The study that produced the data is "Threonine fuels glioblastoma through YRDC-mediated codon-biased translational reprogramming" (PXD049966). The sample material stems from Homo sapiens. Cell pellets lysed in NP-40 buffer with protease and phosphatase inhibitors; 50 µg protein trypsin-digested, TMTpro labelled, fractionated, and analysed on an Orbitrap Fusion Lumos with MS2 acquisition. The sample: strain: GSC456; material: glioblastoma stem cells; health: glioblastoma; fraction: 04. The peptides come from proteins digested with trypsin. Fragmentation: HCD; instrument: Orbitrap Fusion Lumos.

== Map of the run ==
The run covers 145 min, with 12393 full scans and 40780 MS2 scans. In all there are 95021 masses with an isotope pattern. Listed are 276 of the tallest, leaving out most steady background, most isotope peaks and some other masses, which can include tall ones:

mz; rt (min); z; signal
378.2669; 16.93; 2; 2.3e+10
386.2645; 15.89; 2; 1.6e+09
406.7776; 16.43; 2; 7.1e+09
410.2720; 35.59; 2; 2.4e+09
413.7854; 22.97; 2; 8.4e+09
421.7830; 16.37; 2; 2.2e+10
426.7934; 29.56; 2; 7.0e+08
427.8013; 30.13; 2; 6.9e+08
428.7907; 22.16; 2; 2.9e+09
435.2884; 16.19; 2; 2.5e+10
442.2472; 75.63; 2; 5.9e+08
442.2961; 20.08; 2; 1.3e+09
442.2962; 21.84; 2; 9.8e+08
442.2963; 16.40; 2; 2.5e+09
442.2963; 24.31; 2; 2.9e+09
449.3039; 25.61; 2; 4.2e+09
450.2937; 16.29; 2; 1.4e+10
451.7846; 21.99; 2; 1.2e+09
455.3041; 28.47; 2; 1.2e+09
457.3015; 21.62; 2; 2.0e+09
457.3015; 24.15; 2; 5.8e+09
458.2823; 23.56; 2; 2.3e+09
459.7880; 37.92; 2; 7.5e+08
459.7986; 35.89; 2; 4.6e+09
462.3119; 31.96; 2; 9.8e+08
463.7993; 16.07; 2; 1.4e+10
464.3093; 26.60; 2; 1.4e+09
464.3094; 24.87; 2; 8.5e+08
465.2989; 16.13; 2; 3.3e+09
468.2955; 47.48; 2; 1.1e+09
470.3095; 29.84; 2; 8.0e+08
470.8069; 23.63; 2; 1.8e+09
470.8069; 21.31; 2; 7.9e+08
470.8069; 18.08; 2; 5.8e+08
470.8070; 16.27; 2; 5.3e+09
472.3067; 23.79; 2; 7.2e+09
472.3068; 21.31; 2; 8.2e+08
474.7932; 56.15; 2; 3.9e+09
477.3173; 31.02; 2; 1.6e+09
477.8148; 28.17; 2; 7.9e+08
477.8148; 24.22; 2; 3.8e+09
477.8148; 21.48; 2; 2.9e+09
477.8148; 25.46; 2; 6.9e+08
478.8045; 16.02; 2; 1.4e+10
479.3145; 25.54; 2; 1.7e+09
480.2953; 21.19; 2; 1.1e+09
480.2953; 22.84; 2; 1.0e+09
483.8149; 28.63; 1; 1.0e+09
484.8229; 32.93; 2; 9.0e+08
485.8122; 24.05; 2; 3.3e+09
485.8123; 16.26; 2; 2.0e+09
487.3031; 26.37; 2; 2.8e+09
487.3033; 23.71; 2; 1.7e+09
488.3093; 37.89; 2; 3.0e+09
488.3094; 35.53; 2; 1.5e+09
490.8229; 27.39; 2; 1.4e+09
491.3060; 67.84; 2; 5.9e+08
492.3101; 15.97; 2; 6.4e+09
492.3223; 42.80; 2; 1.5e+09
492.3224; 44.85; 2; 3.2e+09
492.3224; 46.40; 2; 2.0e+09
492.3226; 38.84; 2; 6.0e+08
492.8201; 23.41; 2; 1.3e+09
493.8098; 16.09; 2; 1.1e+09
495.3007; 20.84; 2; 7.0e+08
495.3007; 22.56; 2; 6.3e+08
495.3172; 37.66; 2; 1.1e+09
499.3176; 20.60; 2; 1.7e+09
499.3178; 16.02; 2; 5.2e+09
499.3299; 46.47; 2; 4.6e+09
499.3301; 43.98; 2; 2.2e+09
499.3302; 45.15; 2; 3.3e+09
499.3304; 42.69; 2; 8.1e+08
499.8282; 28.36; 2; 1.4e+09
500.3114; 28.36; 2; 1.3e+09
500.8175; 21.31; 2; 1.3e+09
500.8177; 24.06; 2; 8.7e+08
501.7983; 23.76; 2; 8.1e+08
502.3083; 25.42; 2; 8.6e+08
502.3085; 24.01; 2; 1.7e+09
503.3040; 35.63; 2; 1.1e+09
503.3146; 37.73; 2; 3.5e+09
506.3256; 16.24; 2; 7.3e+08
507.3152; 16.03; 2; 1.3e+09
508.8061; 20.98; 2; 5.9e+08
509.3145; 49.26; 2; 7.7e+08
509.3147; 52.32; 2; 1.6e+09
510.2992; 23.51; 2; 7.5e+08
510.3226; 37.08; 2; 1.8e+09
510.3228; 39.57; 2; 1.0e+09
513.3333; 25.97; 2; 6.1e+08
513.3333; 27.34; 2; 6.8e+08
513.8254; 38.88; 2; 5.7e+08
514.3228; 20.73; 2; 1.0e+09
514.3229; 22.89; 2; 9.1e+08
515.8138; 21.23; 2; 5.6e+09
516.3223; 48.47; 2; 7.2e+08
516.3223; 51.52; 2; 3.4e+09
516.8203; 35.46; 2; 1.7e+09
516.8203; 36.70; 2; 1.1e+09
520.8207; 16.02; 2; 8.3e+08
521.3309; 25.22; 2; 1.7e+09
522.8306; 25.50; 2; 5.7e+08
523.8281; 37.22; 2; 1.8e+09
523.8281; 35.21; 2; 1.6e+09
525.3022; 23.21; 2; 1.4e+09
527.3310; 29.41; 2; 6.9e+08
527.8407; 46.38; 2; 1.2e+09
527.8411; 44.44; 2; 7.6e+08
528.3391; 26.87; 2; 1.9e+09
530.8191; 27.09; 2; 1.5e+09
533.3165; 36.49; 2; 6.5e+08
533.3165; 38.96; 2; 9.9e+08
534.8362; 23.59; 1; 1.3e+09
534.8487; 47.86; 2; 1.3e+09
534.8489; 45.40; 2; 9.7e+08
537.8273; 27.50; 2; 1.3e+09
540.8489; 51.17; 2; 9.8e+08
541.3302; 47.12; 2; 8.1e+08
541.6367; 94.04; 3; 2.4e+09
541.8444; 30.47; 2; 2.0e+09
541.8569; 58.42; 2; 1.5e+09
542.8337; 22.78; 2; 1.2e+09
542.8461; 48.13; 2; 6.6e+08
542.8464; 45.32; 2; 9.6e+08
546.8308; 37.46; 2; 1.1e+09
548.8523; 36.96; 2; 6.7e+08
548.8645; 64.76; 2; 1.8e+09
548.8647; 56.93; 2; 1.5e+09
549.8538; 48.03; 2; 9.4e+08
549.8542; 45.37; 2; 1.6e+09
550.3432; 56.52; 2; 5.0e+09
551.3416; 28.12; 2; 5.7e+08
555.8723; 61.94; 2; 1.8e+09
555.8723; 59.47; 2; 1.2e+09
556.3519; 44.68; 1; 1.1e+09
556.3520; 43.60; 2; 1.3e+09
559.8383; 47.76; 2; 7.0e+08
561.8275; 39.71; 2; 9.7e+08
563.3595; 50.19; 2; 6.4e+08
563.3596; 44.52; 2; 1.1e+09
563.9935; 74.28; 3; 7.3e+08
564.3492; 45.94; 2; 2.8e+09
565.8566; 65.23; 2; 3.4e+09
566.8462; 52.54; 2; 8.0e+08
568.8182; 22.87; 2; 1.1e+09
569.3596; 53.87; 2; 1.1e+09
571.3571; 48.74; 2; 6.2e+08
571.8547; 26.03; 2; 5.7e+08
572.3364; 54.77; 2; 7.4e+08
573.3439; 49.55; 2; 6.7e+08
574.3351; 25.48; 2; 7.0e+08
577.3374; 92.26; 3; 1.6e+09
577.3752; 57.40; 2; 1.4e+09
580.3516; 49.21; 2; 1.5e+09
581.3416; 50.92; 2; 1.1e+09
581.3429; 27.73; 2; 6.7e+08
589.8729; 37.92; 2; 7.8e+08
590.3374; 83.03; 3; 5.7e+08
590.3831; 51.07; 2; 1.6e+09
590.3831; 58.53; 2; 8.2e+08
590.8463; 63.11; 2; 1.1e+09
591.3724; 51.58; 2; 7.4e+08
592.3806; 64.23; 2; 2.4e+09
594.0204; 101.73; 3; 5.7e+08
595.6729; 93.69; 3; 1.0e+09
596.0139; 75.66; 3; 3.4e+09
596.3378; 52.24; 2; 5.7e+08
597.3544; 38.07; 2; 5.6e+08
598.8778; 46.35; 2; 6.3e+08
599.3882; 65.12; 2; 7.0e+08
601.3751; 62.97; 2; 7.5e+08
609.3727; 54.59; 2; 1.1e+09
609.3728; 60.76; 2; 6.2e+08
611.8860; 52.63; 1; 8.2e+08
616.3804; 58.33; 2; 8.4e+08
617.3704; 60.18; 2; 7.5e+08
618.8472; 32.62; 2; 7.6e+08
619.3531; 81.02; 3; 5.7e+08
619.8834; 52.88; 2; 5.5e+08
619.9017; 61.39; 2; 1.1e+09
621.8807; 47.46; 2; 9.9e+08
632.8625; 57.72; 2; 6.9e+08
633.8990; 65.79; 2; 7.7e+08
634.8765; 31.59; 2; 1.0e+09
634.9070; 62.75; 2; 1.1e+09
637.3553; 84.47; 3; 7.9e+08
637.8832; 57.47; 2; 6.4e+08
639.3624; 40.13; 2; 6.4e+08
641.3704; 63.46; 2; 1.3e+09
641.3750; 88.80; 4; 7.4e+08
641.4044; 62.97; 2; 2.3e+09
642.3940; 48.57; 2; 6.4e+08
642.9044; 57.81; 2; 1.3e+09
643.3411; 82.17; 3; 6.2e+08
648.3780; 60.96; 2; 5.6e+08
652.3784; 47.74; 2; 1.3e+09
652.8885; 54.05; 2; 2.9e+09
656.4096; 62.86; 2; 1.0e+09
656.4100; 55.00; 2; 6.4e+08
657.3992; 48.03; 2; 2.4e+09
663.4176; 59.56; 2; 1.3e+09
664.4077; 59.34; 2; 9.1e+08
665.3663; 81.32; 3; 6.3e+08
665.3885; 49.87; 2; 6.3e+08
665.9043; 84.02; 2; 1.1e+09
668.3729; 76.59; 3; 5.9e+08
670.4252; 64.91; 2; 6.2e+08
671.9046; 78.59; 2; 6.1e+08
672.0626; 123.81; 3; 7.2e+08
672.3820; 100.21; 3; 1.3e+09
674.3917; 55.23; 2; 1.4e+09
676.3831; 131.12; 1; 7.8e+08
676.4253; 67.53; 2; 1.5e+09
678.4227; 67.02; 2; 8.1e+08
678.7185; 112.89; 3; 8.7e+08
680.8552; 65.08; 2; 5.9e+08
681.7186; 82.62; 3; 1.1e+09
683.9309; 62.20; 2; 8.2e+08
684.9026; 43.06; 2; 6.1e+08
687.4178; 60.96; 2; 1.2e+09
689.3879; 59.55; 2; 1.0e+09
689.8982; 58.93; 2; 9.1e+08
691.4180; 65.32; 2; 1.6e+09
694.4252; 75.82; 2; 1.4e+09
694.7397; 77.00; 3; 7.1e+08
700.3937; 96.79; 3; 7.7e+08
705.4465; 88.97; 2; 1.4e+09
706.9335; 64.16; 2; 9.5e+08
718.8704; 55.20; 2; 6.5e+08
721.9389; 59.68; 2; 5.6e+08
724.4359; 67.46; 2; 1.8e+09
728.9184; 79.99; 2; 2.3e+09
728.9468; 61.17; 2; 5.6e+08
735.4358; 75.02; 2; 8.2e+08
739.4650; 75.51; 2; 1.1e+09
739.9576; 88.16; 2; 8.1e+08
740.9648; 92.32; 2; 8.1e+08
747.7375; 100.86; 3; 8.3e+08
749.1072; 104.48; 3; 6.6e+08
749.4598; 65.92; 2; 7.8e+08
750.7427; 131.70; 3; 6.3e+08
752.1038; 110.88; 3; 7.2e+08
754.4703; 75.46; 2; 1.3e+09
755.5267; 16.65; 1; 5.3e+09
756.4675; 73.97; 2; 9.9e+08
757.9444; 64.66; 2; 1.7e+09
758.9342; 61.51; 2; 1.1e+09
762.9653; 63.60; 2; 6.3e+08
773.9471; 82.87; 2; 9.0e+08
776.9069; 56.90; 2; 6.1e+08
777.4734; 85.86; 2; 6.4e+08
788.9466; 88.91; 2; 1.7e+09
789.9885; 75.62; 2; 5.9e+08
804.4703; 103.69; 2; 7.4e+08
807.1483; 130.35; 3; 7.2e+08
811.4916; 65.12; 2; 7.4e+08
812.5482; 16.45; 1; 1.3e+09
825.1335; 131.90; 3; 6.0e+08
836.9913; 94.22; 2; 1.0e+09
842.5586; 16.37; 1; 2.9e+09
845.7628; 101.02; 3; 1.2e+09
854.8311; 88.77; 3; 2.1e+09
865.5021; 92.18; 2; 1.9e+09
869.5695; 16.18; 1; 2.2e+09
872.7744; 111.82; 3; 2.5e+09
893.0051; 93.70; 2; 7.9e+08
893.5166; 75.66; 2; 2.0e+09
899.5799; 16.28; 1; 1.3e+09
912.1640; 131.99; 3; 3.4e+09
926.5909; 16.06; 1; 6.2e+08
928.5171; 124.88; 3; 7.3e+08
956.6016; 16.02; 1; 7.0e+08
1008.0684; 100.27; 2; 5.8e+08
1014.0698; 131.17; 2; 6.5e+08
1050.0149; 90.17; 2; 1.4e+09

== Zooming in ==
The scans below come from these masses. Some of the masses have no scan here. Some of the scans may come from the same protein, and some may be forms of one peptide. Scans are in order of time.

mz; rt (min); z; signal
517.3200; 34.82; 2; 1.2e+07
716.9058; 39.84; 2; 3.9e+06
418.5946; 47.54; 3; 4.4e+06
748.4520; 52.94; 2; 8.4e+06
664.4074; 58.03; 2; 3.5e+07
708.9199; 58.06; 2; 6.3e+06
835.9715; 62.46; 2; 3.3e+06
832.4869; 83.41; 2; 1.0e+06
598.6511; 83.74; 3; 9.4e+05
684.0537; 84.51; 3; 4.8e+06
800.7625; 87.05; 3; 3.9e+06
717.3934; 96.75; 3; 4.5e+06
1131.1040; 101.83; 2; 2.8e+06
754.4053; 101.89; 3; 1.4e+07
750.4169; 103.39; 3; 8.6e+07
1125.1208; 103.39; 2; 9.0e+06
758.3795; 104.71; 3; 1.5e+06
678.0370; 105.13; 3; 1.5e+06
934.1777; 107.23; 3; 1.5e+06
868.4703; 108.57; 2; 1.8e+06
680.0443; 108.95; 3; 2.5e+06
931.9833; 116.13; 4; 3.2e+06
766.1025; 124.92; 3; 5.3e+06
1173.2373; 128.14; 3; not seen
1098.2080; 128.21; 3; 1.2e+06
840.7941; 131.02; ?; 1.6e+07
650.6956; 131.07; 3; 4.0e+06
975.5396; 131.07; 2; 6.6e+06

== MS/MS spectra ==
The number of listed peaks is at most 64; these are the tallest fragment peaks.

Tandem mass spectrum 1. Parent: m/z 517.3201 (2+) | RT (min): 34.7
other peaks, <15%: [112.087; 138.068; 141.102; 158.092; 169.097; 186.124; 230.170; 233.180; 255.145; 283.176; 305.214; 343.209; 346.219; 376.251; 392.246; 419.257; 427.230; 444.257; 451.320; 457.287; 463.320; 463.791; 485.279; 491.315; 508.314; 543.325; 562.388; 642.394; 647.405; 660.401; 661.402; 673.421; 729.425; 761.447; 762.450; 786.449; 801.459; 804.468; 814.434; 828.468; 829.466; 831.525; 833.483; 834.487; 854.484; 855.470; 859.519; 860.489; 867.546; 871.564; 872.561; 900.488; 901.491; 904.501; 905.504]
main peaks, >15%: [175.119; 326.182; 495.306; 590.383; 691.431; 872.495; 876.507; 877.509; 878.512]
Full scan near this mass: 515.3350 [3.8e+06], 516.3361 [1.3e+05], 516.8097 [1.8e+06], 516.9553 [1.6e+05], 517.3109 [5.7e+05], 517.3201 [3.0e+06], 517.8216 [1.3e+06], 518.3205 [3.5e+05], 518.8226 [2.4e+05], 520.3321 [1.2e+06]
Fragment matches: Imm-R-NH3 = 112.087; y1-NH3 = 158.092; y1 = 175.119; tag ion = 305.214; y3-NH3 = 326.182; y3 = 343.209; b1 = 392.246; y4-NH3 = 427.230; y4 = 444.257; a2 = 463.320; b2 = 491.315; precursor-H2O^2 = 508.314; y5 = 543.325; a3 = 562.388; b3 = 590.383; y6 = 642.394; b4-H2O = 673.421; b4 = 691.431; a6 = 831.525; b6 = 859.519
Peptide: [TMTpro]-SVVTPAR, probability 0.99

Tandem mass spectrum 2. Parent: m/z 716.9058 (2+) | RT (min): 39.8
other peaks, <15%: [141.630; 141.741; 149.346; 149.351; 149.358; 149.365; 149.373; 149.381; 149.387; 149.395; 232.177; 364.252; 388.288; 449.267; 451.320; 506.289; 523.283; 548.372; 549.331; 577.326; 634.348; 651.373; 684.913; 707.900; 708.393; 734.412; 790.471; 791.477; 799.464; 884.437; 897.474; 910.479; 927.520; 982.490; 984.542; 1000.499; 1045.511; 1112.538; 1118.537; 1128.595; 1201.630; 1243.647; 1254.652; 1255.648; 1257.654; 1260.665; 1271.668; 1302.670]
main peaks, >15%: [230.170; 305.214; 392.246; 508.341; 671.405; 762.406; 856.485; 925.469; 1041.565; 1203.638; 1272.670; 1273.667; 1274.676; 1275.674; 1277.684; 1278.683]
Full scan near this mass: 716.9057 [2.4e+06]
Fragment matches: tag ion = 305.214; a1 = 364.252; b1 = 392.246; b2 = 449.267; y1 = 451.320; b3 = 506.289; y2 = 508.341; a4 = 549.331; b4 = 577.326; b5 = 634.348; y3 = 671.405; precursor-H2O^2 = 707.900; precursor-NH3^2 = 708.393; a6 = 734.412; b6 = 762.406; y4 = 799.464; y5 = 856.485; a7 = 897.474; b7 = 925.469; y6 = 927.520; b8 = 982.490; y7 = 984.542; y8 = 1041.565
Peptide: [TMTpro]-SGGAGQYGK[TMTpro], probability 0.99

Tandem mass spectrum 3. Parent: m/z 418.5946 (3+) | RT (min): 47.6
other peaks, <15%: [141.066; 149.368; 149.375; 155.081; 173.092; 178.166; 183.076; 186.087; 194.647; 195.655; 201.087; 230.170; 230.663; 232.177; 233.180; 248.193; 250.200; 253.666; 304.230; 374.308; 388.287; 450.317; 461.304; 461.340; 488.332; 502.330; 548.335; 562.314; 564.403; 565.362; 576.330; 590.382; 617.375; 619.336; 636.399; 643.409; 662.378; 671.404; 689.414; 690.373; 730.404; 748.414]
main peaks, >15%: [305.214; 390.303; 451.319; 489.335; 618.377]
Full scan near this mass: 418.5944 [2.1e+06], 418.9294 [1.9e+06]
Fragment matches: tag ion = 305.214; y1 = 451.319; b3 = 562.314; y2 = 564.403; b4 = 619.336; a5 = 662.378; b5 = 690.373
Peptide: [TMTpro]-AGEGALK[TMTpro], probability 0.90

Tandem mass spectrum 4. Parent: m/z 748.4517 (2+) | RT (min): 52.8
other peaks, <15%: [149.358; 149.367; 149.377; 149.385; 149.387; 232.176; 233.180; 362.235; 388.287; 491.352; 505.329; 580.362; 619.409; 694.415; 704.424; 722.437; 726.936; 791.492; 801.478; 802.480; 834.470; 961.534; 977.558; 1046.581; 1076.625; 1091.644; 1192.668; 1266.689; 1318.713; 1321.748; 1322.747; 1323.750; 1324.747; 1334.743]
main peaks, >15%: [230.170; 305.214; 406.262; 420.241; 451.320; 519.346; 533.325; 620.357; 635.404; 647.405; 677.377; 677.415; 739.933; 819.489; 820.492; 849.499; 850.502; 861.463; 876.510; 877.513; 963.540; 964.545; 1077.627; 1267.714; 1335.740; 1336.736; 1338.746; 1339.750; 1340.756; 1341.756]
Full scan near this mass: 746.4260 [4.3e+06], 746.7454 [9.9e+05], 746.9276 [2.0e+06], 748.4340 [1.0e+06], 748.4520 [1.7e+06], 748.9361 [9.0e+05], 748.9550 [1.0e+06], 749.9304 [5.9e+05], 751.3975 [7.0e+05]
Fragment matches: tag ion = 305.214; b1 = 406.262; y1 = 451.320; a2 = 491.352; b2 = 519.346; y2 = 580.362; a3 = 619.409; b3 = 647.405; y3 = 677.415; precursor-NH3^2 = 739.933; a5 = 791.492; b5-H2O = 801.478; b5 = 819.489; b5 isotope = 820.492; y5 = 849.499; y5 isotope = 850.502; y6 = 977.558
Peptide: [TMTpro]-TLQTAPEK[TMTpro], probability 0.99
Further peaks fit a co-eluting peptide: [TMTpro]-DISGPSPSK[TMTpro] [z=2] - b2 = 533.325; b3 = 620.357; y3 = 635.404; b4 = 677.377; y4 = 722.437; b6 = 861.463; y6 = 876.510; y7 = 963.540; y8 = 1076.625

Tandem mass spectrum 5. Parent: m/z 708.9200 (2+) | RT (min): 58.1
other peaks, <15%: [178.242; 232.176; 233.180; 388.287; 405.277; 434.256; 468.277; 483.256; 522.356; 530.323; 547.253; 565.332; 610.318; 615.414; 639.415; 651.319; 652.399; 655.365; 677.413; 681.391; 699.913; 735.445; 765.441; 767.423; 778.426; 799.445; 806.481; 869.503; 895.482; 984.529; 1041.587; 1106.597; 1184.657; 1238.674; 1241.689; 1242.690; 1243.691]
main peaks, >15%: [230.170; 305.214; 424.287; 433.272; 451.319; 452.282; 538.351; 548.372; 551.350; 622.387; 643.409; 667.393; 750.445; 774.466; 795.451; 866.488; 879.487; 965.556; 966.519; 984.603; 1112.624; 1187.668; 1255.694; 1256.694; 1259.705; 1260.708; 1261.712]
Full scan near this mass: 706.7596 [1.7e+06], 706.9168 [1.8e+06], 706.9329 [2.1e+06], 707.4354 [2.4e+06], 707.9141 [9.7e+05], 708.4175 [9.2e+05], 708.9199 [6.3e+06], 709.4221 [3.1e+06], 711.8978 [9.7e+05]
Fragment matches: tag ion = 305.214; a1 = 424.287; y1 = 451.319; b1 = 452.282; y2 = 538.351; b2 = 551.350; b3 = 622.387; y3 = 667.393; precursor-H2O^2 = 699.913; b4 = 750.445; y4-NH3 = 778.426; y4 = 795.451; y5 = 866.488; b5 = 879.487; y6 = 965.556; b6 = 966.519
Peptide: [TMTpro]-FVAQESK[TMTpro], probability 0.99
Further peaks fit a co-eluting peptide: [TMTpro]-TFVDQYGQR [z=2] - y5 = 651.319; b3 = 652.399; b4 = 767.423; b5 = 895.482

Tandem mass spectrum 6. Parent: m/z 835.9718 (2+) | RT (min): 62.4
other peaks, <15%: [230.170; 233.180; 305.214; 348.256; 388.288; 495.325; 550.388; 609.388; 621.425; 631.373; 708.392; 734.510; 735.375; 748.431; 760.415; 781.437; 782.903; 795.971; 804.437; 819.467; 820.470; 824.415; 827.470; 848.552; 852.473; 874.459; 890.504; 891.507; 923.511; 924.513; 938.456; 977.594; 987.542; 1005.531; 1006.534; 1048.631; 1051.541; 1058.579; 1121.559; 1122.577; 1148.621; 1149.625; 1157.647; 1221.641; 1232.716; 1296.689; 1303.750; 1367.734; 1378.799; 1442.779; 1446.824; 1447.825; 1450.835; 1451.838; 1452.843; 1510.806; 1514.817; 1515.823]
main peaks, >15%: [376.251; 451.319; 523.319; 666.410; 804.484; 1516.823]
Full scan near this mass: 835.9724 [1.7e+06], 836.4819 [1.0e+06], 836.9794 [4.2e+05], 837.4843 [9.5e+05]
Fragment matches: tag ion = 305.214; a1 = 348.256; b1 = 376.251; y1 = 451.319; a2 = 495.325; b2 = 523.319; y3 = 609.388; y4 = 666.410; b4 = 748.431; y5 = 781.437; b5 = 819.467; b5 isotope = 820.470; y6 = 852.473; b6 = 890.504; b6 isotope = 891.507; y7 = 923.511; y7 isotope = 924.513; b7 = 1005.531; y9 = 1148.621
Peptide: [TMTpro]-AFPQAAN[Deamidated]GSAK[TMTpro], probability 0.99

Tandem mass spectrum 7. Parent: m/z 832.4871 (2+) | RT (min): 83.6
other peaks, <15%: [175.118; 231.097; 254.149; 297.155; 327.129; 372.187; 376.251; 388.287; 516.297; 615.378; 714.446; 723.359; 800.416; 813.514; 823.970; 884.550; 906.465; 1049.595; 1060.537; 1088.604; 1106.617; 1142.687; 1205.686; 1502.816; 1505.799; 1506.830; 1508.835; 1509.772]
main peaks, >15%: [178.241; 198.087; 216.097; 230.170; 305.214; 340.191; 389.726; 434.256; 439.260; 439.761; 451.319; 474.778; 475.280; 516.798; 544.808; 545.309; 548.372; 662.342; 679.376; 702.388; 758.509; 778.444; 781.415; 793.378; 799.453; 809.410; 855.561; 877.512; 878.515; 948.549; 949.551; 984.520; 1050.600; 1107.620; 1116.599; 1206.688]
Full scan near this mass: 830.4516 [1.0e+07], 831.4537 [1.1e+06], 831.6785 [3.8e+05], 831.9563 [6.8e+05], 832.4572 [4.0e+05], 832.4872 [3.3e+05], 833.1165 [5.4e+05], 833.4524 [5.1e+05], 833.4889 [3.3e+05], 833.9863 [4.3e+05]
Fragment matches: tag ion = 305.214; b1 = 434.256; y1 = 451.319; y2 = 548.372; b3 = 662.342; y4 = 758.509; a4 = 781.415; b4 = 809.410; precursor-NH3^2 = 823.970; y5 = 855.561; b5 = 906.465; a7 = 1088.604; b7 = 1116.599
Peptide: [TMTpro]-ENNFPPLPK[TMTpro], probability 0.99

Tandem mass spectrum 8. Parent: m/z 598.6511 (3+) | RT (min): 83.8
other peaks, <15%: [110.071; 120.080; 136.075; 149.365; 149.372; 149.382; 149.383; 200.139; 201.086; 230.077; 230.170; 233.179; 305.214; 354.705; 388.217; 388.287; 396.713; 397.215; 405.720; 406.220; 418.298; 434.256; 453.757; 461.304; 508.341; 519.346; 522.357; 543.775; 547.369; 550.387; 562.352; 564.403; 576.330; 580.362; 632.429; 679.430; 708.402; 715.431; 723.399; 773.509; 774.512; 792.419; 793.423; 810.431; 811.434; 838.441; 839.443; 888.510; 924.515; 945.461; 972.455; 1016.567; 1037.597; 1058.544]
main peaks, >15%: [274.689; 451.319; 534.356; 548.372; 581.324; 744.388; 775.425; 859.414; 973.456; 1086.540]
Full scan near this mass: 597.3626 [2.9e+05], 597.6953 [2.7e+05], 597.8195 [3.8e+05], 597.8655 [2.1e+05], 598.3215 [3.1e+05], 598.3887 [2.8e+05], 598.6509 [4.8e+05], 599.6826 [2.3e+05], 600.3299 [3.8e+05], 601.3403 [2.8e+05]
Fragment matches: Imm-F = 120.080; Imm-Y = 136.075; int(DN) = 230.077; y2^2 = 274.689; tag ion = 305.214; y3^2 = 354.705; b1 = 434.256; y1 = 451.319; y2 = 548.372; b2 = 581.324; y3 = 708.402; b3 = 744.388; b4 = 859.414; a5 = 945.461; b5 = 973.456; a6 = 1058.544; b6 = 1086.540
Peptide: [TMTpro]-EFYDNLC[Carbamidomethyl]PK[TMTpro], probability 0.99

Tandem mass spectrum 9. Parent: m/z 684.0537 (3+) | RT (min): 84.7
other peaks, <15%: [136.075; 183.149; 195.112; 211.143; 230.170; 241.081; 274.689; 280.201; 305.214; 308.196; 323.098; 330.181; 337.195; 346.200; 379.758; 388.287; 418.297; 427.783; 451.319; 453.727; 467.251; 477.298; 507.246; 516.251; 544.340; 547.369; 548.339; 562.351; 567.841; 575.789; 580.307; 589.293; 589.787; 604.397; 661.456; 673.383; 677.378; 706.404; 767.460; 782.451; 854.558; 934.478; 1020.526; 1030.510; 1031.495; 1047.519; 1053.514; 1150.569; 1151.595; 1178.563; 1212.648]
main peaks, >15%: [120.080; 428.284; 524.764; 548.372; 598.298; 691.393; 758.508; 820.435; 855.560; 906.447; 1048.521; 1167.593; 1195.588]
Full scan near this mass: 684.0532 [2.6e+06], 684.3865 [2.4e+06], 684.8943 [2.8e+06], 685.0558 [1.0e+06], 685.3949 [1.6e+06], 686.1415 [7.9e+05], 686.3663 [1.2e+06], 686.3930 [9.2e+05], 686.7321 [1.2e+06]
Compared with scan 7, this peptide measures about 386.18 Da heavier. The peaks in common include scan 7's y1, y2, y4 and y5. Moved by the same mass: that scan's b1 to 820.435 (b4 here), b3 to 1048.521 (b6 here), b4 to 1195.588 (b7 here).
Fragment matches: Imm-F = 120.080; int(PL-CO) = 183.149; int(PP) = 195.112; int(PL) = 211.143; b2-H2O = 241.081; y2^2 = 274.689; tag ion = 305.214; int(PPL) = 308.196; b3-H2O^2 = 337.195; b3^2 = 346.200; y4^2 = 379.758; y5^2 = 428.284; y1 = 451.319; b6-NH3^2 = 516.251; b6^2 = 524.764; int(EK[TMTpro]-H2O) = 544.340; y2 = 548.372; int(EK[TMTpro]) = 562.351; b7-H2O^2 = 589.293; b7-NH3^2 = 589.787; b7^2 = 598.298; y3 = 661.456; b3-H2O = 673.383; b3 = 691.393; y4 = 758.508; b4 = 820.435; y5 = 855.560; b5 = 934.478; a6 = 1020.526; b6-H2O = 1030.510; b6-NH3 = 1031.495; b6 = 1048.521; a7 = 1167.593; b7-NH3 = 1178.563; b7 = 1195.588
Peptide: [Acetyl]-SEK[TMTpro]ENNFPPLPK[TMTpro], probability 0.98

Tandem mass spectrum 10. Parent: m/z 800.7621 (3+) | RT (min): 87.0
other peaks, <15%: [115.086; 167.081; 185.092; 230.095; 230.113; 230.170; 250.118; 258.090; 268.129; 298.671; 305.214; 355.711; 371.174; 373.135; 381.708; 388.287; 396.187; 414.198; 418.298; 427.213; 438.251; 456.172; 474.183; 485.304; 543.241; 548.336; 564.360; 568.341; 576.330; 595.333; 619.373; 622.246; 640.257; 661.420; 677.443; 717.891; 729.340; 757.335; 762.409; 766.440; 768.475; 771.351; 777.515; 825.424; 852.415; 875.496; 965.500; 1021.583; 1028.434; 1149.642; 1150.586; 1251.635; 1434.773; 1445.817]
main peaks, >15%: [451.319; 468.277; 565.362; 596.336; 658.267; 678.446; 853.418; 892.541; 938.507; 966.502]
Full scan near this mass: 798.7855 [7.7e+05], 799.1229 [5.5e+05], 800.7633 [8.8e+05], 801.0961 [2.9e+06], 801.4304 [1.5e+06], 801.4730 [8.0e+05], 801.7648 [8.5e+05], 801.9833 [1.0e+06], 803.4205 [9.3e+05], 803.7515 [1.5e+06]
Fragment matches: int(PS-H2O) = 167.081; int(PS) = 185.092; int(PC[Carbamidomethyl]-CO) = 230.095; int(TQ) = 230.113; int(PC[Carbamidomethyl]) = 258.090; tag ion = 305.214; int(PC[Carbamidomethyl]L) = 371.174; int(QED) = 373.135; int(PSTQ) = 414.198; y1 = 451.319; b1 = 468.277; int(TQED) = 474.183; int(PSTQE) = 543.241; y2-NH3 = 548.336; y2 = 565.362; a2 = 568.341; b2 = 596.336; int(PSTQED) = 658.267; y3-NH3 = 661.420; y3 = 678.446; y10^2 = 717.891; y4 = 777.515; a4 = 825.424; b4 = 853.418; y5 = 892.541; a5 = 938.507; b5 = 966.502; y6 = 1021.583; y7 = 1149.642; b7 = 1150.586; b8 = 1251.635; y10 = 1434.773
Peptide: [TMTpro]-YQPC[Carbamidomethyl]LPSTQEDVINK[TMTpro], probability 0.99

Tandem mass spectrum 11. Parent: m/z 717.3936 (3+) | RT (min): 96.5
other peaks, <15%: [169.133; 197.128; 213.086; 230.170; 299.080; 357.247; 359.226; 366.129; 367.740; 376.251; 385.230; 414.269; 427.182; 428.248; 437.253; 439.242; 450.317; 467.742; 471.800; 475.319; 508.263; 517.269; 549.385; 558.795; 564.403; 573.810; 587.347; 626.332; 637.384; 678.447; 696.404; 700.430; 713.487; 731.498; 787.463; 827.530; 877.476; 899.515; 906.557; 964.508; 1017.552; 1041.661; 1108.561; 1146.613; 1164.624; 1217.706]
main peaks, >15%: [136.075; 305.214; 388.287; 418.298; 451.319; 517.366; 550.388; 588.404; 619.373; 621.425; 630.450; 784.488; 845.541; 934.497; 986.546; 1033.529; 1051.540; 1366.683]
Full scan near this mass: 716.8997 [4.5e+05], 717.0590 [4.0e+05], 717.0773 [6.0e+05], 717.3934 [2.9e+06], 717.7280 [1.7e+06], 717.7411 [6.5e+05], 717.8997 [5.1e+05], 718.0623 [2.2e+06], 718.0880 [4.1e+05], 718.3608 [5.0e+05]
Fragment matches: Imm-Y = 136.075; tag ion = 305.214; int(SDY) = 366.129; b1 = 418.298; y1 = 451.319; b2 = 475.319; y2 = 550.388; b3 = 588.404; y3 = 621.425; y4 = 784.488; b5 = 877.476; y5 = 899.515; b6 = 964.508; y6 = 986.546; b7-H2O = 1033.529; b7 = 1051.540; b8-H2O = 1146.613; b8 = 1164.624; b10 = 1366.683
Peptide: [TMTpro]-IGIEC[Carbamidomethyl]SSISDYAVK[TMTpro], probability 0.99

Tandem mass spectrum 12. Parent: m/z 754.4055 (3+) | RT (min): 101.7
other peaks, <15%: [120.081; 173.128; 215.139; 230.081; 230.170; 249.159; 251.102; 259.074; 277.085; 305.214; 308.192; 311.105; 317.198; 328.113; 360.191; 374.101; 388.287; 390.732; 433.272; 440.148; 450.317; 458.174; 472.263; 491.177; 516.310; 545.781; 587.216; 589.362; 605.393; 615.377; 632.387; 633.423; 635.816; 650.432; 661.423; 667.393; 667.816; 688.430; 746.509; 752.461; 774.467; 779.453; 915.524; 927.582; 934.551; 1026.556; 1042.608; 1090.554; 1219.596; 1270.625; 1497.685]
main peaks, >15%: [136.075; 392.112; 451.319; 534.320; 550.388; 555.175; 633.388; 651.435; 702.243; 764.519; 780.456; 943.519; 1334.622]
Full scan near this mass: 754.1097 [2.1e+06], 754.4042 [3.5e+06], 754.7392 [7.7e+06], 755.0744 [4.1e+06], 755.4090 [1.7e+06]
Fragment matches: Imm-F = 120.081; Imm-Y = 136.075; int(LT) = 215.139; int(M[Oxidation]E-H2O) = 259.074; int(M[Oxidation]E) = 277.085; tag ion = 305.214; int(YM[Oxidation]) = 311.105; int(M[Oxidation]ED-H2O) = 374.101; int(M[Oxidation]ED) = 392.112; b1 = 433.272; int(YM[Oxidation]E) = 440.148; y1 = 451.319; int(FYM[Oxidation]) = 458.174; b2-H2O = 516.310; b2 = 534.320; y2 = 550.388; int(YM[Oxidation]ED) = 555.175; int(FYM[Oxidation]E) = 587.216; a3 = 605.393; b3-H2O = 615.377; b3 = 633.388; y3-H2O = 633.423; y3 = 651.435; y4-H2O = 746.509; a4 = 752.461; y4 = 764.519; b4 = 780.456; a5 = 915.524; y5 = 927.582; b5 = 943.519; b6-CH4SO = 1026.556; y6 = 1042.608; b6 = 1090.554; b7 = 1219.596; b8-CH4SO = 1270.625; b8 = 1334.622; b9 = 1497.685
Peptide: [TMTpro]-QTVFYM[Oxidation]EDYLTVK[TMTpro], probability 0.99

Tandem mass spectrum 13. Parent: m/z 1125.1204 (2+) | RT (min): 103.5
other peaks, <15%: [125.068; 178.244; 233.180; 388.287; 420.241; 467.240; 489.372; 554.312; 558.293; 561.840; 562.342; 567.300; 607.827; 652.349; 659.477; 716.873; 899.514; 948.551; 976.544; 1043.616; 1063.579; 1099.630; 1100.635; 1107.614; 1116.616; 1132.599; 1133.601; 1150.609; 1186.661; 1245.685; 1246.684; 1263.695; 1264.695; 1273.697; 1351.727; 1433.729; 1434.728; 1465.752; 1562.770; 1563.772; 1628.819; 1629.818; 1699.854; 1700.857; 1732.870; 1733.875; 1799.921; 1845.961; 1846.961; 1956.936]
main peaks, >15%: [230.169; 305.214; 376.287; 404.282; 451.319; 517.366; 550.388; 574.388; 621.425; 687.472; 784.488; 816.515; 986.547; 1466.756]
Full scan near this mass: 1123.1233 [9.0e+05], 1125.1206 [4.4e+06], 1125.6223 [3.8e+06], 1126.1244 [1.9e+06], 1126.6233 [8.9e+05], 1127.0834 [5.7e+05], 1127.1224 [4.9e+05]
Relative to scan 11, the neutral mass is about 99.07 Da heavier. Recurring here: scan 11's y1, y2, y3, y4, y5 and y6. Moved by the same mass: scan 11's b1 to 517.366 (b2 here), b2 to 574.388 (b3 here), b3 to 687.472 (b4 here), b5 to 976.544 (b6 here), b6 to 1063.579 (b7 here).
Fragment matches: tag ion = 305.214; a1 = 376.287; b1 = 404.282; y1 = 451.319; a2 = 489.372; b2 = 517.366; y2 = 550.388; b3 = 574.388; y3 = 621.425; a4 = 659.477; b4 = 687.472; y4 = 784.488; b5 = 816.515; y5 = 899.514; a6 = 948.551; b6 = 976.544; y6 = 986.547; b7 = 1063.579; y7 = 1099.630; y7 isotope = 1100.635; precursor-NH3^2 = 1116.616; b8-H2O = 1132.599; b8-H2O isotope = 1133.601; b8 = 1150.609; y8 = 1186.661; b9-H2O = 1245.685; b9-H2O isotope = 1246.684; b9 = 1263.695; b9 isotope = 1264.695; y9 = 1273.697; y10 = 1433.729; b11 = 1465.752; b11 isotope = 1466.756; y11 = 1562.770; b12 = 1628.819; b13 = 1699.854; y13 = 1732.870; y14 = 1845.961
Peptide: [TMTpro]-VIGIEC[Carbamidomethyl]SSISDYAVK[TMTpro], probability 0.99

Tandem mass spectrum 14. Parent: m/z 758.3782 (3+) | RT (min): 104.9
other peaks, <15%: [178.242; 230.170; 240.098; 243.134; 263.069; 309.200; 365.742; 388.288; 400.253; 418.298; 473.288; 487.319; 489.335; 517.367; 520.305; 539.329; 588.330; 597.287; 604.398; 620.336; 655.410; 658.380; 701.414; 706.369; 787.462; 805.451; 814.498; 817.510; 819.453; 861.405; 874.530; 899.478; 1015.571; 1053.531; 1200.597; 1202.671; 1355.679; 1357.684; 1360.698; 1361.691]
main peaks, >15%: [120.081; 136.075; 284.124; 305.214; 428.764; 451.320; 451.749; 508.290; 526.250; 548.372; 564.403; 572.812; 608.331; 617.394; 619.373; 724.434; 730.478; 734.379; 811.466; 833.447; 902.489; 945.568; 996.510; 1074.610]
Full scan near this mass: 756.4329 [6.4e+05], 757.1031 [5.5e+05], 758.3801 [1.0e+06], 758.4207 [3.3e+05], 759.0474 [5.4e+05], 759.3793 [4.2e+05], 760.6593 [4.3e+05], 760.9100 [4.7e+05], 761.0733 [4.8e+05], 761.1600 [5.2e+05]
Fragment matches: Imm-F = 120.081; Imm-Y = 136.075; tag ion = 305.214; y1 = 451.320; y2 = 564.403; b2 = 620.336; y3 = 724.434; b3 = 734.379; a4 = 805.451; y4 = 811.466; b4 = 833.447; b5 = 996.510; b6 = 1053.531; b7 = 1200.597
Peptide: [TMTpro]-WENVYGFDM[Oxidation]SC[Carbamidomethyl]IK[TMTpro], probability 0.99

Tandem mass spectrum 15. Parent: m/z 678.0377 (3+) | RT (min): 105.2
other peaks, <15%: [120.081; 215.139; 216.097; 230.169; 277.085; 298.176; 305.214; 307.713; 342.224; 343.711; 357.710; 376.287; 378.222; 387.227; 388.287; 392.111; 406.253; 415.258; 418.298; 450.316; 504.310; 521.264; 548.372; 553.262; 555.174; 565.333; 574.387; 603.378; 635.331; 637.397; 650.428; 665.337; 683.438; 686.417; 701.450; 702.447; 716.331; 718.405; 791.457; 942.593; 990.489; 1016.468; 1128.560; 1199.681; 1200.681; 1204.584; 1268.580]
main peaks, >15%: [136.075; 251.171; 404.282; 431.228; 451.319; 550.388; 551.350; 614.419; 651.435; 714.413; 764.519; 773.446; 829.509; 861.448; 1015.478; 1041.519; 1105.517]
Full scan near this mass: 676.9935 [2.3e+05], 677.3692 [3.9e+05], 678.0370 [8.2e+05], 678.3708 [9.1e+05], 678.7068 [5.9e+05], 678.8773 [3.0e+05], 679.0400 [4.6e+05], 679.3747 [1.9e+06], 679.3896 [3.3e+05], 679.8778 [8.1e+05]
Against scan 12, this peptide measures about 229.10 Da lighter. The peaks in common include scan 12's y1, y2, y3 and y4. Moved by the same mass: scan 12's b3 to 404.282 (b1 here), b4 to 551.350 (b2 here), b5 to 714.413 (b3 here), b6 to 861.448 (b4 here), b7 to 990.489 (b5 here).
Fragment matches: Imm-F = 120.081; Imm-Y = 136.075; int(LT) = 215.139; int(M[Oxidation]E) = 277.085; tag ion = 305.214; a1 = 376.287; int(M[Oxidation]ED) = 392.111; b1 = 404.282; y1 = 451.319; y2 = 550.388; b2 = 551.350; int(YM[Oxidation]ED) = 555.174; y3 = 651.435; a3 = 686.417; b3 = 714.413; y4 = 764.519; b4 = 861.448; b5 = 990.489; b6-CH4SO = 1041.519; b6 = 1105.517; b7-CH4SO = 1204.584; b7 = 1268.580
Peptide: [TMTpro]-VFYM[Oxidation]EDYLTVK[TMTpro], probability 0.99

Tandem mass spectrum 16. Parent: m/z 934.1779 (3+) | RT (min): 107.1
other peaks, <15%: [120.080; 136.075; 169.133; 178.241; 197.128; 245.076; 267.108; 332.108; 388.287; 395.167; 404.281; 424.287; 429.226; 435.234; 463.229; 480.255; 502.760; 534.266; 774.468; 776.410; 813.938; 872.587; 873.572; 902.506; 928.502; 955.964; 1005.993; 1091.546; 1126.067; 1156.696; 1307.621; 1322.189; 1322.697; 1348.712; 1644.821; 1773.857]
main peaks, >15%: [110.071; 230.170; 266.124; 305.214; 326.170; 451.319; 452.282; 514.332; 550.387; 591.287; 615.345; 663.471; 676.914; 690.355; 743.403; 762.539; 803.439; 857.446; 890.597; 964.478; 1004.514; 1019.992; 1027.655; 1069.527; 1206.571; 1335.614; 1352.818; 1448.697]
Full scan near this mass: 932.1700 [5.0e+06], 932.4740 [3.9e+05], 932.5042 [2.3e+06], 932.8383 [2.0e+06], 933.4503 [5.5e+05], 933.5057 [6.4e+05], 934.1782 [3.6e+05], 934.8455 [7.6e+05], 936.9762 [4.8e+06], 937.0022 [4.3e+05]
Fragment matches: Imm-H = 110.071; Imm-F = 120.080; Imm-Y = 136.075; int(PV-CO) = 169.133; int(PV) = 197.128; int(DE) = 245.076; int(HQ) = 266.124; int(EH) = 267.108; tag ion = 305.214; int(PVE) = 326.170; int(SDE) = 332.108; int(EHQ) = 395.167; a1 = 424.287; y1 = 451.319; b1 = 452.282; int(PVEH) = 463.229; y6^2 = 514.332; y2 = 550.387; int(PVEHQ) = 591.287; b2 = 615.345; y3 = 663.471; y9^2 = 676.914; int(PVEHQV) = 690.355; b3 = 743.403; y4 = 762.539; b4 = 857.446; y5-NH3 = 873.572; y5 = 890.597; precursor-NH3^3 = 928.502; b13^2 = 955.964; b5 = 1004.514; b14^2 = 1019.992; y6 = 1027.655; b15^2 = 1069.527; b6 = 1091.546; b16^2 = 1126.067; y7 = 1156.696; b7 = 1206.571; a8 = 1307.621; b8 = 1335.614; y9 = 1352.818; b9 = 1448.697; b11 = 1644.821; b12 = 1773.857
Peptide: [TMTpro]-FYQNFSDEIPVEHQVLVK[TMTpro], probability 0.99

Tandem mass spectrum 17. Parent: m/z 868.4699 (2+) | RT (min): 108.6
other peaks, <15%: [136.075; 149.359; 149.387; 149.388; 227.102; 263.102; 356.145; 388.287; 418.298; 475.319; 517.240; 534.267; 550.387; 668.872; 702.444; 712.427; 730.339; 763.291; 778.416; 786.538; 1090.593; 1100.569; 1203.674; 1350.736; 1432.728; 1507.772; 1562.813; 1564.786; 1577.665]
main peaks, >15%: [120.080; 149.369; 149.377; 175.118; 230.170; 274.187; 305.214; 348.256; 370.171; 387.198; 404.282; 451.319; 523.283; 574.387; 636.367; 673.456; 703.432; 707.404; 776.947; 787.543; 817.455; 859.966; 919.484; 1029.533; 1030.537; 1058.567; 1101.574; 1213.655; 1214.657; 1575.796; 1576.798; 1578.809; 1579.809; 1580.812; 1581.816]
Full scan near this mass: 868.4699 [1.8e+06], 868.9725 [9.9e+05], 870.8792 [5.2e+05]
Fragment matches: Imm-F = 120.080; y1 = 175.118; tag ion = 305.214; y3-NH3 = 370.171; y3 = 387.198; y4-NH3 = 517.240; b1 = 523.283; y4 = 534.267; b2 = 636.367; b3 = 707.404; y7 = 817.455; b5 = 919.484; y9 = 1029.533; y10 = 1100.569; y11 = 1213.655
Peptide: [TMTpro]-W[Dioxidation]LAPDGLIFPDR, probability 0.90

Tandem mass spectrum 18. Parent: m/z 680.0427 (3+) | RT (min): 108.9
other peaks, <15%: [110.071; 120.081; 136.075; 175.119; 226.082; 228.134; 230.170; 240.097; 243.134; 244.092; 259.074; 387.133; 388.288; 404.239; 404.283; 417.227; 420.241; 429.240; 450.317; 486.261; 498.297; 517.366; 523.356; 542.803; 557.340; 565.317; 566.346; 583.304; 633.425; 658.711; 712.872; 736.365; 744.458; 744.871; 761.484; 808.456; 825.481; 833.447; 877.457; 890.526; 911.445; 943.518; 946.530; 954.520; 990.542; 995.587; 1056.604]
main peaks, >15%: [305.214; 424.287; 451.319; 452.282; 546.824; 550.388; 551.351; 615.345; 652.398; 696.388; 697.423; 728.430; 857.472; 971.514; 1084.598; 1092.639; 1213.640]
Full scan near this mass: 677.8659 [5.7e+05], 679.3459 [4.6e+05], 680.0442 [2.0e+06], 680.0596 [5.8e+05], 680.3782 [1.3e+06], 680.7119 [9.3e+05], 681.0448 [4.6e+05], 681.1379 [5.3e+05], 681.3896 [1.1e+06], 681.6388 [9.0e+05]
Fragment matches: Imm-F = 120.081; Imm-Y = 136.075; int(EN-H2O) = 226.082; int(NL) = 228.134; int(LE) = 243.134; int(EN) = 244.092; tag ion = 305.214; a1 = 424.287; y1 = 451.319; b1 = 452.282; y2 = 550.388; b2 = 615.345; y3-CH4SO = 633.425; precursor-CH4SO^3 = 658.711; y3 = 697.423; b3 = 728.430; y4-CH4SO = 761.484; y4-NH3 = 808.456; y4 = 825.481; b4 = 857.472; y5-CH4SO = 890.526; a5 = 943.518; y5 = 954.520; b5 = 971.514; a6 = 1056.604; b6 = 1084.598; b7 = 1213.640
Peptide: [TMTpro]-FYLENLEQM[Oxidation]VK[TMTpro], probability 0.99
Further peaks fit a co-eluting peptide: [TMTpro]-DYLHLPPEIVPATLR [z=3] - y1 = 175.119; y5 = 557.340; b2 = 583.304; b3 = 696.388; b4 = 833.447; b5 = 946.530; y9 = 995.587; y10 = 1092.639

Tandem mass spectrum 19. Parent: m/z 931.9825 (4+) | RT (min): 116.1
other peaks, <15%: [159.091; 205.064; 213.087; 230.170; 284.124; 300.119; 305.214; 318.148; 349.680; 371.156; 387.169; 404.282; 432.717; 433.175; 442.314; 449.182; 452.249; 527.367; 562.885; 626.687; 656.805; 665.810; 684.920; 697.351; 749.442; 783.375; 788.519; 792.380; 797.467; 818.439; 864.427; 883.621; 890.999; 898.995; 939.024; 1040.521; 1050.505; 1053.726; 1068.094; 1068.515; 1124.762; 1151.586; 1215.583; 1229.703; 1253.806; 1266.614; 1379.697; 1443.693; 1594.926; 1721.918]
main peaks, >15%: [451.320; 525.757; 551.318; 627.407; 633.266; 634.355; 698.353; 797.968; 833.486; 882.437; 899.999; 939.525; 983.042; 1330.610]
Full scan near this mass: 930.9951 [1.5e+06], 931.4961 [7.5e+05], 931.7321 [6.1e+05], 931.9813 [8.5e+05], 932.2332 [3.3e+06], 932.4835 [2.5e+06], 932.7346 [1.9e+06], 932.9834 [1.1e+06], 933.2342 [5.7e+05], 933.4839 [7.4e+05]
Fragment matches: Imm-W = 159.091; int(M[Oxidation]G) = 205.064; int(PD) = 213.087; int(PDA) = 284.124; int(SPD) = 300.119; tag ion = 305.214; int(LM[Oxidation]G) = 318.148; int(SPDA) = 371.156; int(DLM[Oxidation]G) = 433.175; y2^2 = 442.314; int(WFD) = 449.182; y1 = 451.320; y4^2 = 527.367; y5^2 = 562.885; y12^3 = 626.687; y6^2 = 627.407; int(PSWFD) = 633.266; y7^2 = 684.920; b3 = 698.353; y8^2 = 749.442; y9^2 = 797.968; y10^2 = 833.486; b5-H2O = 864.427; b5 = 882.437; y2 = 883.621; y11^2 = 890.999; y12^2 = 939.525; y13^2 = 983.042; a6 = 1040.521; b6-H2O = 1050.505; y4 = 1053.726; y15^2 = 1068.094; b6 = 1068.515; y5 = 1124.762; b7 = 1215.583; y6 = 1253.806; b8 = 1330.610; b9 = 1443.693; y9 = 1594.926
Peptide: [TMTpro]-M[Dioxidation]VMPSWFDLM[Oxidation]GLSPDAPEDEAGIK[TMTpro]K[TMTpro], probability 0.45; else [TMTpro]-MVM[Dioxidation]PSWFDLM[Oxidation]GLSPDAPEDEAGIK[TMTpro]K[TMTpro], probability 0.45
Too few site-determining ions to place the modification firmly.

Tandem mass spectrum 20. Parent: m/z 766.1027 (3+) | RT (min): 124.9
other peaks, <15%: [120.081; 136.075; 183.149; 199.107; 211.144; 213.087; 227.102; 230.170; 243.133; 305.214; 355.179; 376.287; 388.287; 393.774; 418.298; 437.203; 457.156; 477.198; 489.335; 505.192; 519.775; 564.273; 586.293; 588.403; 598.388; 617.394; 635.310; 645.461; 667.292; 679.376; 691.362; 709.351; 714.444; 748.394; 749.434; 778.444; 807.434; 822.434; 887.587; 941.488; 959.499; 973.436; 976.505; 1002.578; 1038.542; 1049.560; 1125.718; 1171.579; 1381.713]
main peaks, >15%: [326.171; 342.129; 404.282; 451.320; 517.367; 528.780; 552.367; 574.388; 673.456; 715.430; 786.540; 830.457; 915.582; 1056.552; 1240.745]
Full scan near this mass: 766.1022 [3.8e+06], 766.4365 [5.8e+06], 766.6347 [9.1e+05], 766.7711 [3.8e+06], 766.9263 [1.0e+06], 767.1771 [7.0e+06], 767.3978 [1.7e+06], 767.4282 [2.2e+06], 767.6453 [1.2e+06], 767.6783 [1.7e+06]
Fragment matches: Imm-Y = 136.075; int(PL-CO) = 183.149; int(EP-CO) = 199.107; int(PL) = 211.144; int(DP) = 213.087; int(EP) = 227.102; int(LE) = 243.133; tag ion = 305.214; int(PLD) = 326.171; int(DPE) = 342.129; a1 = 376.287; b1 = 404.282; y1 = 451.320; int(DPED) = 457.156; int(PEDY) = 505.192; b2 = 517.367; y6-H2O^2 = 519.775; y6^2 = 528.780; y2 = 552.367; b3 = 574.388; y7^2 = 586.293; a4 = 645.461; int(PLDPED) = 667.292; b4 = 673.456; y9^2 = 691.362; y3 = 715.430; b5 = 786.540; y4 = 830.457; a6 = 887.587; b6 = 915.582; y5-H2O = 941.488; y5 = 959.499; y6-H2O = 1038.542; y6 = 1056.552; b8 = 1125.718; y7 = 1171.579; b9 = 1240.745; y9 = 1381.713
Peptide: [TMTpro]-VIGVLEPLDPEDYTK[TMTpro], probability 0.99

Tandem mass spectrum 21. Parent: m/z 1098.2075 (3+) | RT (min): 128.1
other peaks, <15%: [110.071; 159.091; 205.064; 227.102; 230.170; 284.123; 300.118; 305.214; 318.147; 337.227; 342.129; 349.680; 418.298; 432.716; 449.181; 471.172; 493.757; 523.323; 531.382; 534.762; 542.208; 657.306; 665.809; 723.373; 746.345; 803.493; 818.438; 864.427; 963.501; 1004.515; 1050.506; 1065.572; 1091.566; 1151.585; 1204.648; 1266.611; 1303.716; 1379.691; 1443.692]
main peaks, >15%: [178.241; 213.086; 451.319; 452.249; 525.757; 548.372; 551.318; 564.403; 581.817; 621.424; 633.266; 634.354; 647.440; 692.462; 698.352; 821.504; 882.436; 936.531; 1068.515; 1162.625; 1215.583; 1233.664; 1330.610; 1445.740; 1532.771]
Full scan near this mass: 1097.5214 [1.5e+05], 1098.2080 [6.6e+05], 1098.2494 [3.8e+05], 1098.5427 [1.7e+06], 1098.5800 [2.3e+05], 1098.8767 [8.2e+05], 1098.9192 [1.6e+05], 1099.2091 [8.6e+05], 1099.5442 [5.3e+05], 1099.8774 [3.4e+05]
Fragment matches: Imm-W = 159.091; int(M[Oxidation]G) = 205.064; int(PD) = 213.086; int(PE) = 227.102; int(PDA) = 284.123; int(SPD) = 300.118; tag ion = 305.214; int(LM[Oxidation]G) = 318.147; int(PED) = 342.129; int(WFD) = 449.181; y1 = 451.319; int(PEDE) = 471.172; int(PEDEA) = 542.208; y2 = 564.403; y8^2 = 581.817; y3 = 621.424; int(PSWFD) = 633.266; y4 = 692.462; b3 = 698.352; y11^2 = 723.373; int(PSWFDL) = 746.345; y5-H2O = 803.493; y5 = 821.504; b5-H2O = 864.427; b5 = 882.436; y6 = 936.531; b6-H2O = 1050.506; y7 = 1065.572; b6 = 1068.515; y8 = 1162.625; b7 = 1215.583; y9 = 1233.664; b8 = 1330.610; b9 = 1443.692; y11 = 1445.740; y12 = 1532.771
Peptide: [TMTpro]-M[Dioxidation]VMPSWFDLM[Oxidation]GLSPDAPEDEAGIK[TMTpro], probability 0.50; else [TMTpro]-MVM[Dioxidation]PSWFDLM[Oxidation]GLSPDAPEDEAGIK[TMTpro], probability 0.40
Too few site-determining ions to place the modification firmly.

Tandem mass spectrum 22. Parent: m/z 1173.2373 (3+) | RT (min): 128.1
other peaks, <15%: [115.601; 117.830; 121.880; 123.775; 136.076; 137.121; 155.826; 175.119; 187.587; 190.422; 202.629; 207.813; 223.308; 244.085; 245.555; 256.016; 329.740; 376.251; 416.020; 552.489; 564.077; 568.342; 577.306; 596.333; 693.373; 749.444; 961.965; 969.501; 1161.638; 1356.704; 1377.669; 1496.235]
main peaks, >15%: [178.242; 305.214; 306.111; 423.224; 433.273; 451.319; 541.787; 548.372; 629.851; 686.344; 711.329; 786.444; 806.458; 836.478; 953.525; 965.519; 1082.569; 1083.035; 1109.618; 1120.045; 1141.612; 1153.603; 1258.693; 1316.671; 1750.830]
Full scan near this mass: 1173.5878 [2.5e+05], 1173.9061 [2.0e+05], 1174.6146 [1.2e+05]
Fragment matches: Imm-Y = 136.076; tag ion = 305.214; int(SM[Oxidation]A) = 306.111; int(PPVE) = 423.224; y1 = 451.319; y2 = 548.372; y9^2 = 629.851; b4 = 693.373; y4 = 749.444; b5 = 806.458; y5 = 836.478; b6 = 953.525; y6 = 965.519; b7 = 1082.569; b8 = 1153.603; y8 = 1161.638; y9 = 1258.693; b9 = 1316.671
Peptide: [TMTpro]-SATELFEAYSM[Oxidation]AEM[Oxidation]TFNPPVESSNPK[TMTpro], probability 0.98

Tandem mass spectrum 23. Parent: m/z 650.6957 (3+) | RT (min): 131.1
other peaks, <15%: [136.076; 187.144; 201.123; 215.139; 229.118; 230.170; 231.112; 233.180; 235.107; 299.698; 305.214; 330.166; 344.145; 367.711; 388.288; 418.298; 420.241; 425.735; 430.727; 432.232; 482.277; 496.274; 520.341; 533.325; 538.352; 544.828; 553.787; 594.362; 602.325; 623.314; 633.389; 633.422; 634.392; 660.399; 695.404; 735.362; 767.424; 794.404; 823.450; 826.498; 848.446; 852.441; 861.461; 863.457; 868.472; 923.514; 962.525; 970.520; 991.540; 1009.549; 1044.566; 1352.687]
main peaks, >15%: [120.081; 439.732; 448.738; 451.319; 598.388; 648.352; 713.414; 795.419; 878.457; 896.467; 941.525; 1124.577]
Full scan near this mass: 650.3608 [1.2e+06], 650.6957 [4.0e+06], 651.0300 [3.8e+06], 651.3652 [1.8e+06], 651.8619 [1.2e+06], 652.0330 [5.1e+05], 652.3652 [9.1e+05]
Fragment matches: Imm-F = 120.081; int(TI-CO) = 187.144; int(LD-CO) = 201.123; int(TI) = 215.139; int(LD) = 229.118; y2^2 = 299.698; tag ion = 305.214; int(TID) = 330.166; int(DLD) = 344.145; b1 = 420.241; y1 = 451.319; b2 = 533.325; y2 = 598.388; b3 = 648.352; y3-H2O = 695.404; y3 = 713.414; a4 = 767.424; b4 = 795.419; y4 = 826.498; a5 = 868.472; b5-H2O = 878.457; b5 = 896.467; y5-H2O = 923.514; y5 = 941.525; b6-H2O = 991.540; b6 = 1009.549; b7 = 1124.577; b9 = 1352.687
Peptide: [TMTpro]-DLDFTIDLDFK[TMTpro], probability 0.99

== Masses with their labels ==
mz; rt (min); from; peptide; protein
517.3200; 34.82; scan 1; [TMTpro]-SVVTPAR; LYPLA2 (or a close relative)
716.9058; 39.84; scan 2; [TMTpro]-SGGAGQYGK[TMTpro]; GFM1
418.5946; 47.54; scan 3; [TMTpro]-AGEGALK[TMTpro]; GFM1 (or a close relative)
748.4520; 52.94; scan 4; [TMTpro]-TLQTAPEK[TMTpro]; NOC3L
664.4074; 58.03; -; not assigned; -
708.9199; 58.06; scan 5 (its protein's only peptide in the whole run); [TMTpro]-FVAQESK[TMTpro]; PLEKHM2 (rests on one peptide)
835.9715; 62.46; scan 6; [TMTpro]-AFPQAAN[Deamidated]GSAK[TMTpro]; LYPLA2
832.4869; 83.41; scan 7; [TMTpro]-ENNFPPLPK[TMTpro]; SCAMP4
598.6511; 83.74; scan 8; [TMTpro]-EFYDNLC[Carbamidomethyl]PK[TMTpro]; ABR
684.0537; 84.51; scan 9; [Acetyl]-SEK[TMTpro]ENNFPPLPK[TMTpro]; SCAMP4
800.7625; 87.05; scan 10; [TMTpro]-YQPC[Carbamidomethyl]LPSTQEDVINK[TMTpro]; GFM1
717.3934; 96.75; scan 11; [TMTpro]-IGIEC[Carbamidomethyl]SSISDYAVK[TMTpro]; PRMT1
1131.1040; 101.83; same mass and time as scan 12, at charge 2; [TMTpro]-QTVFYM[Oxidation]EDYLTVK[TMTpro]; PRMT1
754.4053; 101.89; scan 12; [TMTpro]-QTVFYM[Oxidation]EDYLTVK[TMTpro]; PRMT1
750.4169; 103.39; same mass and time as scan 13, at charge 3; [TMTpro]-VIGIEC[Carbamidomethyl]SSISDYAVK[TMTpro]; PRMT1
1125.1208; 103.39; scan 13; [TMTpro]-VIGIEC[Carbamidomethyl]SSISDYAVK[TMTpro]; PRMT1
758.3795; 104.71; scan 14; [TMTpro]-WENVYGFDM[Oxidation]SC[Carbamidomethyl]IK[TMTpro]; PRMT1
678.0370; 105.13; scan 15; [TMTpro]-VFYM[Oxidation]EDYLTVK[TMTpro]; PRMT1
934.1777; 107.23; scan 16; [TMTpro]-FYQNFSDEIPVEHQVLVK[TMTpro]; SCAMP4
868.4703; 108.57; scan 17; [TMTpro]-W[Dioxidation]LAPDGLIFPDR; PRMT1
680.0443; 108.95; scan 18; [TMTpro]-FYLENLEQM[Oxidation]VK[TMTpro]; NOC3L
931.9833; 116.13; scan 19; [TMTpro]-M[Dioxidation]VMPSWFDLM[Oxidation]GLSPDAPEDEAGIK[TMTpro]K[TMTpro] (site uncertain); LYPLA2
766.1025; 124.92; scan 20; [TMTpro]-VIGVLEPLDPEDYTK[TMTpro]; GFM1
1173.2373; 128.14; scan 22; [TMTpro]-SATELFEAYSM[Oxidation]AEM[Oxidation]TFNPPVESSNPK[TMTpro]; NOC3L
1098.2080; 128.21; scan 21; [TMTpro]-M[Dioxidation]VMPSWFDLM[Oxidation]GLSPDAPEDEAGIK[TMTpro] (site uncertain); LYPLA2
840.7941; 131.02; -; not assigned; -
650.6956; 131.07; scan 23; [TMTpro]-DLDFTIDLDFK[TMTpro]; PRMT1
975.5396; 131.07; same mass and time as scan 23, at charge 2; [TMTpro]-DLDFTIDLDFK[TMTpro]; PRMT1

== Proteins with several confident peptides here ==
- Scans 1, 6, 19 and 21: 4 peptides of Acyl-protein thioesterase 2 (LYPLA2, O95372). These scans cover residues 70-94, 154-164 and 193-199 of its 231 residues. 1 of the peptides could also come from a close relative.
- Scans 2, 3, 10 and 20: 4 peptides of Elongation factor G, mitochondrial (GFM1, Q96RP9). These scans cover residues 543-566, 629-635 and 720-734 of its 751 residues. 1 of the peptides could also come from a close relative.
- Scans 4, 18 and 22: 3 peptides of Nucleolar complex protein 3 homolog (NOC3L, Q8WTT2). These scans cover residues 140-147, 307-317 and 731-756 of its 800 residues.
- Scans 7, 9 and 16: 3 peptides of Secretory carrier-associated membrane protein 4 (SCAMP4, Q969E2). These scans cover residues 2-13 and 21-38 of its 229 residues.
- Scans 11, 12, 13, 14, 15, 17 and 23: 7 peptides of Protein arginine N-methyltransferase 1 (PRMT1, Q99873). These scans cover residues 114-128, 184-195, 216-228, 314-326 and 346-356 of its 371 residues.